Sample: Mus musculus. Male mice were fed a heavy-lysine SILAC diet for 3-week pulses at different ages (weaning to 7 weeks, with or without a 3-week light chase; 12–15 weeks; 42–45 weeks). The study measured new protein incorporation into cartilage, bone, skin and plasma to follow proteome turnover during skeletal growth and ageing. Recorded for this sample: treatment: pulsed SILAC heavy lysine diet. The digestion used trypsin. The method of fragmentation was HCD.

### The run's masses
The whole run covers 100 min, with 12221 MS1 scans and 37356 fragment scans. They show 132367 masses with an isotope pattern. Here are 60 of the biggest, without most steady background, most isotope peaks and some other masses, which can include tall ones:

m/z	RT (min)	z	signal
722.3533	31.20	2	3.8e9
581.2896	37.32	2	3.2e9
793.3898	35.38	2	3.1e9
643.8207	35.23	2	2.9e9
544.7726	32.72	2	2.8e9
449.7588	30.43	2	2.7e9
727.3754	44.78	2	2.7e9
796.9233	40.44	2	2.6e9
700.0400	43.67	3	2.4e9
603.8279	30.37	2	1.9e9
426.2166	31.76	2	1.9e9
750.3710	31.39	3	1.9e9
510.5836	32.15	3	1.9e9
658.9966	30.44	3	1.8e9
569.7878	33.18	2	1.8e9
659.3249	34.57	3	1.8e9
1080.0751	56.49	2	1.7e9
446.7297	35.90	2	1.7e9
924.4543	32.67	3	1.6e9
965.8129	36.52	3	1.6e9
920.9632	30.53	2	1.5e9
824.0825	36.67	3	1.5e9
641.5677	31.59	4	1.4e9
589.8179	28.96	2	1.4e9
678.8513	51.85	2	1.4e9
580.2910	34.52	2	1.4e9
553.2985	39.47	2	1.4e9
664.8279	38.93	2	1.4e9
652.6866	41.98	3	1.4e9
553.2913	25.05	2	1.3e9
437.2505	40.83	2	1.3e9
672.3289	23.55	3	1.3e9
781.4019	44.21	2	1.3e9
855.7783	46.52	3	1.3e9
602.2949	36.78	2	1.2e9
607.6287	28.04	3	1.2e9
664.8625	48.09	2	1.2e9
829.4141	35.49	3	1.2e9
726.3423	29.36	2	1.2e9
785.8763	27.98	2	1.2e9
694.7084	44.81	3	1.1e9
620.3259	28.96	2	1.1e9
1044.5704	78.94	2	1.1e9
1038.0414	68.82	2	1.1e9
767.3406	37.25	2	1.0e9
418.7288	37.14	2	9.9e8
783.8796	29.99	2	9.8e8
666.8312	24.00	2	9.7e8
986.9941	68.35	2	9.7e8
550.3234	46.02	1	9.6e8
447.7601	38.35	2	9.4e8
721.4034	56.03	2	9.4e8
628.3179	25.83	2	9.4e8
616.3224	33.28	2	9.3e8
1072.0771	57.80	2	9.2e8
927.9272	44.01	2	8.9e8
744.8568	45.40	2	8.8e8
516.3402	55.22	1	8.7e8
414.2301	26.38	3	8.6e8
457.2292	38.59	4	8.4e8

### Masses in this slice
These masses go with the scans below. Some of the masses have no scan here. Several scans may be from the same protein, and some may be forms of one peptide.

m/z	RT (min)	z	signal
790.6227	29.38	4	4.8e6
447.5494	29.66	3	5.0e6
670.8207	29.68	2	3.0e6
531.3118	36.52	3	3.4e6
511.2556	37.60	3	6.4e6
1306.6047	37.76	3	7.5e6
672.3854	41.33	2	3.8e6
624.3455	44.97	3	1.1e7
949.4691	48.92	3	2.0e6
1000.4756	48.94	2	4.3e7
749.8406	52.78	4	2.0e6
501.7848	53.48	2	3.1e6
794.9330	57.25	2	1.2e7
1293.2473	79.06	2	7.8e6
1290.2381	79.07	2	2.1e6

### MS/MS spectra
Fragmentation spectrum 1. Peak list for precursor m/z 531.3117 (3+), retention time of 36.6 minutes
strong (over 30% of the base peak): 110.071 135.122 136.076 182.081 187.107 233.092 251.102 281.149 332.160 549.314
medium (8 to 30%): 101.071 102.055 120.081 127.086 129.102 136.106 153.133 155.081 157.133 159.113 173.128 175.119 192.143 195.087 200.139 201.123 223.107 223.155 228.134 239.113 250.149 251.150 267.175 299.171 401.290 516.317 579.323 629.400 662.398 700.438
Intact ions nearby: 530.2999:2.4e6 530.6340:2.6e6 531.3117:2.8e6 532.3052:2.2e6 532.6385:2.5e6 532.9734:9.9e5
First choice: HLAGLGLTEAIDK[+6.0201]NK[+6.0201] - 0.99
Protein: Serpin H1 (Serpinh1, P19324)
Labelled peaks: imm. E = 102.055; imm. H = 110.071; y1-H2O = 135.122; y1-NH3 = 136.106; y1 = 153.133; a2 = 223.155; internal GLG = 228.134; y2-NH3 = 250.149; b2 = 251.150; y2 = 267.175; internal AGLG = 299.171; y3 = 401.290; y4 = 516.317; b6 = 549.314; y5 = 629.400; b7 = 662.398; y6 = 700.438

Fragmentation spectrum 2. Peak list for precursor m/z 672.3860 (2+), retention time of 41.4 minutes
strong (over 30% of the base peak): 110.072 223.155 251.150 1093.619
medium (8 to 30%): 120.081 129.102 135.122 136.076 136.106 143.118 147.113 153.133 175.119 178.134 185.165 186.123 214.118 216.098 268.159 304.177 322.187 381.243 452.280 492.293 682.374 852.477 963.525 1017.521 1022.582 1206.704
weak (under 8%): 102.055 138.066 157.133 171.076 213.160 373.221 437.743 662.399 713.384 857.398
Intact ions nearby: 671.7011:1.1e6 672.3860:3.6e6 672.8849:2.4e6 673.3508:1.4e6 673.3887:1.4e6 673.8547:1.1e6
Against scan 1, this peptide measures about 248.16 Da lighter. The peaks in common include scan 1's b2, b7 and y1. Shifted by that mass: scan 1's y4 to 268.159 (y2 here), y5 to 381.243 (y3 here), y6 to 452.280 (y4 here).
First choice: HLAGLGLTEAIDK[+6.0201] - 0.99
Protein: Serpin H1 (Serpinh1, P19324)
Labelled peaks: imm. E = 102.055; imm. H = 110.072; y1-H2O = 135.122; y1-NH3 = 136.106; y1 = 153.133; a2 = 223.155; b2 = 251.150; y2 = 268.159; b3-H2O = 304.177; b3 = 322.187; b8-H2O(2+) = 373.221; y3 = 381.243; b9-H2O(2+) = 437.743; y4 = 452.280; b5 = 492.293; b7 = 662.399; y6 = 682.374; y8 = 852.477; b10 = 963.525; y10 = 1022.582; y11 = 1093.619; y12 = 1206.704

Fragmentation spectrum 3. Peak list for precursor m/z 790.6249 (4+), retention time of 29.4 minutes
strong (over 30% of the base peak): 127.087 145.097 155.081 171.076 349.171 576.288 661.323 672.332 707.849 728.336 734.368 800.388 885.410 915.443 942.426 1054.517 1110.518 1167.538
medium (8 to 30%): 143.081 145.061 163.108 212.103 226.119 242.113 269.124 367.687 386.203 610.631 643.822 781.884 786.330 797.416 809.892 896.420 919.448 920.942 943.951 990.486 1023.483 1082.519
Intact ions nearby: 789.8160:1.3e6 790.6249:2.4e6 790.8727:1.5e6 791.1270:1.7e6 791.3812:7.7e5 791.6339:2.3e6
First choice: unassigned

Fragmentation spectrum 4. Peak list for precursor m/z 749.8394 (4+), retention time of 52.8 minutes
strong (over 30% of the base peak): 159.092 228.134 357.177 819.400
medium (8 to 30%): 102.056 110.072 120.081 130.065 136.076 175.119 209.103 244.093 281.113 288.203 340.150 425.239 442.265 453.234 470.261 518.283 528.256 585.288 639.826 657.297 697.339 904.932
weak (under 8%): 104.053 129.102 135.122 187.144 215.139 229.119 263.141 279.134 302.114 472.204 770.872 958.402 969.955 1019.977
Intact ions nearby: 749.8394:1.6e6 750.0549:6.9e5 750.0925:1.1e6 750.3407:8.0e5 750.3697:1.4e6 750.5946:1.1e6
First choice: HATAFEWDTEGNPFDQDIYGREELR - 0.99
Protein: Serpin H1 (Serpinh1, P19324)
Labelled peaks: imm. E = 102.056; imm. H = 110.072; imm. F = 120.081; imm. Y = 136.076; imm. W = 159.092; y1 = 175.119; b2 = 209.103; internal DI = 229.119; internal DQ = 244.093; y2 = 288.203; internal WD = 302.114; internal QDI = 357.177; internal DQDI = 472.204; y8(2+) = 518.283; b5 = 528.256; y10(2+) = 639.826; b6 = 657.297; y11(2+) = 697.339; y12(2+) = 770.872; y13(2+) = 819.400; y15(2+) = 904.932; b8 = 958.402; y17(2+) = 1019.977

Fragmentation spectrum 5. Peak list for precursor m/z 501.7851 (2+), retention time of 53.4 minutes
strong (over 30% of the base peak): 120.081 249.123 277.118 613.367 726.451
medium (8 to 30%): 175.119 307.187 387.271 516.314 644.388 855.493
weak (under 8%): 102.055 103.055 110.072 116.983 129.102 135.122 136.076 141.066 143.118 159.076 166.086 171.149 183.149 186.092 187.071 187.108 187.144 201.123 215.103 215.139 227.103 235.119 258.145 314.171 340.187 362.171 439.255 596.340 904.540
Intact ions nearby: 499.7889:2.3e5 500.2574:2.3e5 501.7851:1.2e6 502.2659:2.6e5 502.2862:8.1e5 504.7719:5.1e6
First choice: FELPELVR - 0.99
Protein: BTB/POZ domain-containing protein KCTD12 (Kctd12, Q6WVG3)
Labelled peaks: imm. E = 102.055; imm. F = 120.081; y1 = 175.119; internal PE = 227.103; a2 = 249.123; b2 = 277.118; y5(2+) = 307.187; internal ELP = 340.187; y3 = 387.271; internal PELV = 439.255; y4 = 516.314; y5-NH3 = 596.340; y5 = 613.367; y6 = 726.451; y7 = 855.493

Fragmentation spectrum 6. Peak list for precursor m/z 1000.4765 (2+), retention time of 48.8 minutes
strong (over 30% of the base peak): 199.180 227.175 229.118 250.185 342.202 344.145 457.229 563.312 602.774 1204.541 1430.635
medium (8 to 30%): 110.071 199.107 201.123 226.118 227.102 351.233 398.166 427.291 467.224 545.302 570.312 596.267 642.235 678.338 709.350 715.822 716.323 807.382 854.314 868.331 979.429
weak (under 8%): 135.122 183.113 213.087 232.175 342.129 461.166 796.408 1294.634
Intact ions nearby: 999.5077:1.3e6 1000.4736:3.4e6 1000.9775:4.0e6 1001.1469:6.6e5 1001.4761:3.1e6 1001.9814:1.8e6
First choice: LLDLDPEPQGDEDPDTPK[+6.0201] - 0.99
Protein: Cathelicidin antimicrobial peptide (Camp, P51437)
Labelled peaks: y1-H2O = 135.122; internal TP = 199.107; a2 = 199.180; internal LD-CO = 201.123; internal DP = 213.087; internal PQ = 226.118; internal PE = 227.102; b2 = 227.175; internal LD = 229.118; y2-H2O = 232.175; y2 = 250.185; internal DPE = 342.129; b3 = 342.202; internal DLD = 344.145; y3 = 351.233; internal PQGD = 398.166; internal LDLD = 457.229; y5-H2O = 545.302; y5 = 563.312; b5 = 570.312; y11(2+) = 602.774; internal PQGDED = 642.235; y6 = 678.338; y13(2+) = 715.822; y13(2+) M+1 = 716.323; b7 = 796.408; y7 = 807.382; y9 = 979.429; y11 = 1204.541; y13 = 1430.635

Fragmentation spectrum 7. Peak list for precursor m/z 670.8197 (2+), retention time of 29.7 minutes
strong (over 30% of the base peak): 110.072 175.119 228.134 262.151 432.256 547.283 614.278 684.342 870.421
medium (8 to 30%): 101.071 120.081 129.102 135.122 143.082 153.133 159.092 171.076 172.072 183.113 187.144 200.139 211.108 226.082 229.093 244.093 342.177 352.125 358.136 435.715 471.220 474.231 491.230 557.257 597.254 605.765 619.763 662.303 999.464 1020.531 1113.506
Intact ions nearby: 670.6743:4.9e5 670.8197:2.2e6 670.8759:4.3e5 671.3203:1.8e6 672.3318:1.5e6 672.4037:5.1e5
First choice: INNEWHDAVSR - 0.99
Protein: Aldehyde dehydrogenase, mitochondrial (Aldh2, P47738)
Labelled peaks: imm. H = 110.072; imm. W = 159.092; y1 = 175.119; a2 = 200.139; b2-NH3 = 211.108; internal NE-H2O = 226.082; b2 = 228.134; internal NN = 229.093; internal NE = 244.093; y2 = 262.151; b3 = 342.177; internal NNE = 358.136; y4 = 432.256; y7(2+) = 435.715; b4 = 471.220; y8-H2O(2+) = 491.230; y5 = 547.283; y9(2+) = 557.257; y10-NH3(2+) = 605.765; y10(2+) = 614.278; precursor-NH3(2+) = 662.303; y6 = 684.342; y7 = 870.421; y8 = 999.464; y9 = 1113.506

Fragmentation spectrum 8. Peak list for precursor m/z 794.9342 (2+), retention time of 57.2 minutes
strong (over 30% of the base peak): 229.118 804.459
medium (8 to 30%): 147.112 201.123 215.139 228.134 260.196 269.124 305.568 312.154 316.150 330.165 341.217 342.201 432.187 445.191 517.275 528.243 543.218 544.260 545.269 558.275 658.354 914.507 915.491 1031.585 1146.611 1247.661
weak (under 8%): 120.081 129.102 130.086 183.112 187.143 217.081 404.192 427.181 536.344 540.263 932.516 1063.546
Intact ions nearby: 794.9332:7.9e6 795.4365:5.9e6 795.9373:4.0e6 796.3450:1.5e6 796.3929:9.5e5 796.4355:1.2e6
First choice: IDITDVQPGNYILK - 0.99
Protein: Lysyl oxidase homolog 1 (Loxl1, P97873) (or a close relative)
Labelled peaks: y1-H2O = 129.102; y1-NH3 = 130.086; y1 = 147.112; internal IT-CO = 187.143; a2 = 201.123; internal IT = 215.139; internal TD = 217.081; internal VQ = 228.134; b2 = 229.118; y2 = 260.196; internal PGN = 269.124; internal DIT-H2O = 312.154; internal TDV = 316.150; internal DIT = 330.165; b3 = 342.201; internal PGNY = 432.187; internal DITD = 445.191; y4 = 536.344; b5-H2O = 540.263; internal PGNYI = 545.269; b5 = 558.275; internal PGNYIL = 658.354; y7 = 804.459; y8-NH3 = 915.491; y8 = 932.516; y9 = 1031.585; y10 = 1146.611; y11 = 1247.661

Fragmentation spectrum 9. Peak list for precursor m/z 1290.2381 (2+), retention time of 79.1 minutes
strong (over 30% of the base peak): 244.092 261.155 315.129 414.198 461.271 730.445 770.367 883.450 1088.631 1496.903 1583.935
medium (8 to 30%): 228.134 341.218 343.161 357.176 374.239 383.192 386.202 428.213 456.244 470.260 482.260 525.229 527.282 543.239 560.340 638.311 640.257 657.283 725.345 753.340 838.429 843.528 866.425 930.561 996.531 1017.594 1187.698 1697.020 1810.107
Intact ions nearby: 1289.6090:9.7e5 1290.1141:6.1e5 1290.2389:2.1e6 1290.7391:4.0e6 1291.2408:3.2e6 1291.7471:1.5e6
First choice: DQAVENILLSPLVVASSLGLVSLGGK - 0.99
Protein: Serpin H1 (Serpinh1, P19324)
Labelled peaks: internal NI = 228.134; b2 = 244.092; y3 = 261.155; b3 = 315.129; internal NIL = 341.218; internal VEN = 343.161; internal ENI = 357.176; y4 = 374.239; a4 = 386.202; b4 = 414.198; internal QAVE = 428.213; internal VENI = 456.244; y5 = 461.271; internal ENIL = 470.260; b5-H2O = 525.229; b5 = 543.239; y6 = 560.340; b6-NH3 = 640.257; b6 = 657.283; y8 = 730.445; b7-NH3 = 753.340; b7 = 770.367; y9 = 843.528; b8-NH3 = 866.425; b8 = 883.450; y10 = 930.561; b9 = 996.531; y11 = 1017.594; y12 = 1088.631; y13 = 1187.698; y16 = 1496.903; y17 = 1583.935; y18 = 1697.020; y19 = 1810.107

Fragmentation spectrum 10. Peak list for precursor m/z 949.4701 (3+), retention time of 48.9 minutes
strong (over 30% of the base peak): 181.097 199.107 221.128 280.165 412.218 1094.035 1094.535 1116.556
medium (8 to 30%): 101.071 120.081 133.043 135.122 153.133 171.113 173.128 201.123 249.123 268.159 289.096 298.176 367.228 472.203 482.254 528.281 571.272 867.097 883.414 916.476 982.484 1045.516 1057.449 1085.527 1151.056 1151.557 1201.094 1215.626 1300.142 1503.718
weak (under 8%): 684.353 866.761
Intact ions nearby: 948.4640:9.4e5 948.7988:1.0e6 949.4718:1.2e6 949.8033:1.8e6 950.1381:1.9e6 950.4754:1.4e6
First choice: TFPTVNPSTGEVIC[+57.0215]QVAEGNK[+6.0201]EDVDK[+6.0201] - 0.90
Protein: Aldehyde dehydrogenase, mitochondrial (Aldh2, P47738)
Labelled peaks: imm. Q = 101.071; imm. F = 120.081; imm. C(cam) = 133.043; y1-H2O = 135.122; y1 = 153.133; internal VA = 171.113; internal TV-CO = 173.128; internal PT-H2O = 181.097; internal PT = 199.107; internal TV = 201.123; a2 = 221.128; b2 = 249.123; y2 = 268.159; internal PTV-H2O = 280.165; internal C[+57.0215]Q = 289.096; internal PTV = 298.176; y3 = 367.228; internal PTVN = 412.218; internal PSTGE = 472.203; y4 = 482.254; b5-H2O = 528.281; internal PSTGEV = 571.272; y24(3+) = 866.761; y24(3+) M+1 = 867.097; y8 = 916.476; y9 = 1045.516; y20-NH3(2+) = 1085.527; y20(2+) = 1094.035; y20(2+) M+1 = 1094.535; y10 = 1116.556; y21(2+) = 1151.056; y21(2+) M+1 = 1151.557; y11 = 1215.626; b14 = 1503.718

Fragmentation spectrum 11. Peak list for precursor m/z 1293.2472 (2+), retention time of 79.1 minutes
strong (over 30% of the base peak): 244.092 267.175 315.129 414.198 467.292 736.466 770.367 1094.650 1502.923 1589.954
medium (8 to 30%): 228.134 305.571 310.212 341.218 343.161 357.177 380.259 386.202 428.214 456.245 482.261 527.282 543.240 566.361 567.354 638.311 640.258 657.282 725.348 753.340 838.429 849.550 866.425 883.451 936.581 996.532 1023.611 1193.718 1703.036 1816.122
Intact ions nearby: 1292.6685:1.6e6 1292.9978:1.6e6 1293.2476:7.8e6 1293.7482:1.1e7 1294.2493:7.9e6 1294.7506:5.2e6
Compared with scan 9, the neutral mass is about 6.02 Da heavier. The peaks in common include scan 9's b2, b3, b4, b5, b6, b7, b8 and b9. Shifted by that mass: that scan's y3 to 267.175, y4 to 380.259, y5 to 467.292, y6 to 566.361, y8 to 736.466.
First choice: DQAVENILLSPLVVASSLGLVSLGGK[+6.0201] - 0.99
Protein: Serpin H1 (Serpinh1, P19324)
Labelled peaks: internal NI = 228.134; b2 = 244.092; y3 = 267.175; internal PLV = 310.212; b3 = 315.129; internal NIL = 341.218; internal VEN = 343.161; internal ENI = 357.177; y4 = 380.259; a4 = 386.202; b4 = 414.198; internal QAVE = 428.214; internal VENI = 456.245; y5 = 467.292; b5 = 543.240; y6 = 566.361; b6-NH3 = 640.258; b6 = 657.282; y8 = 736.466; b7-NH3 = 753.340; b7 = 770.367; y9 = 849.550; b8-NH3 = 866.425; b8 = 883.451; y10 = 936.581; b9 = 996.532; y11 = 1023.611; y12 = 1094.650; y13 = 1193.718; y16 = 1502.923; y17 = 1589.954; y18 = 1703.036; y19 = 1816.122

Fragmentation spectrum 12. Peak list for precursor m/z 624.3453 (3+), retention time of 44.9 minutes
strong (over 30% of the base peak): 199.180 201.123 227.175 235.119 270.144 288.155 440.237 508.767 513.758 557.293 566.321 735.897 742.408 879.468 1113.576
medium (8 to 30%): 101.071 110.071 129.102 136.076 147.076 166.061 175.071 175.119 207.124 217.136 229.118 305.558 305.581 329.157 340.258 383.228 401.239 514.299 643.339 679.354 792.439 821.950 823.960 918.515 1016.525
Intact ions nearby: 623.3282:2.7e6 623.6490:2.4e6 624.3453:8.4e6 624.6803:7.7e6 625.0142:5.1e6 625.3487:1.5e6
First choice: SSLIILMPHHVEPLER - 0.99
Protein: Serpin H1 (Serpinh1, P19324)
Labelled peaks: imm. H = 110.071; a2 = 147.076; b2 = 175.071; y1 = 175.119; internal LI-CO = 199.180; internal SL = 201.123; internal PH-CO = 207.124; internal LI = 227.175; internal VE = 229.118; internal PH = 235.119; b3-H2O = 270.144; b3 = 288.155; internal LII = 340.258; b4-H2O = 383.228; b4 = 401.239; y7(2+) = 440.237; y8(2+) = 508.767; y4 = 514.299; y9(2+) = 557.293; y14(3+) = 566.321; y5 = 643.339; y11(2+) = 679.354; y12(2+) = 735.897; y6 = 742.408; y13(2+) = 792.439; y7 = 879.468; y8 = 1016.525; y9 = 1113.576

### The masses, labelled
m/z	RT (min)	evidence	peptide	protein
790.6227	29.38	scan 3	unlabelled	-
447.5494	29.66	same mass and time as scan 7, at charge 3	INNEWHDAVSR	Aldh2
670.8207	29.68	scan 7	INNEWHDAVSR	Aldh2
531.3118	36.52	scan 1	HLAGLGLTEAIDK[+6.0201]NK[+6.0201]	Serpinh1
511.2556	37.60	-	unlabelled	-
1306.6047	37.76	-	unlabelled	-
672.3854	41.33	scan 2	HLAGLGLTEAIDK[+6.0201]	Serpinh1
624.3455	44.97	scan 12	SSLIILMPHHVEPLER	Serpinh1
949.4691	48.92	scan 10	TFPTVNPSTGEVIC[+57.0215]QVAEGNK[+6.0201]EDVDK[+6.0201]	Aldh2
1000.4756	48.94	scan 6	LLDLDPEPQGDEDPDTPK[+6.0201]	Camp
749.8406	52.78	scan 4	HATAFEWDTEGNPFDQDIYGREELR	Serpinh1
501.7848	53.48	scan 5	FELPELVR	Kctd12
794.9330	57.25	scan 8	IDITDVQPGNYILK	Loxl1 (or a close relative)
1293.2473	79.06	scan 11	DQAVENILLSPLVVASSLGLVSLGGK[+6.0201]	Serpinh1
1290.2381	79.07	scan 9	DQAVENILLSPLVVASSLGLVSLGGK	Serpinh1

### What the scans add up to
- Scans 1, 2, 4, 9, 11 and 12: 5 peptides of Serpin H1 (Serpinh1, P19324). These scans cover residues 60-85, 264-279, 319-333 and 352-376 of its 417 residues.
- Scans 7 and 10: 2 peptides of Aldehyde dehydrogenase, mitochondrial (Aldh2, P47738). These scans cover residues 43-53 and 55-80 of its 519 residues.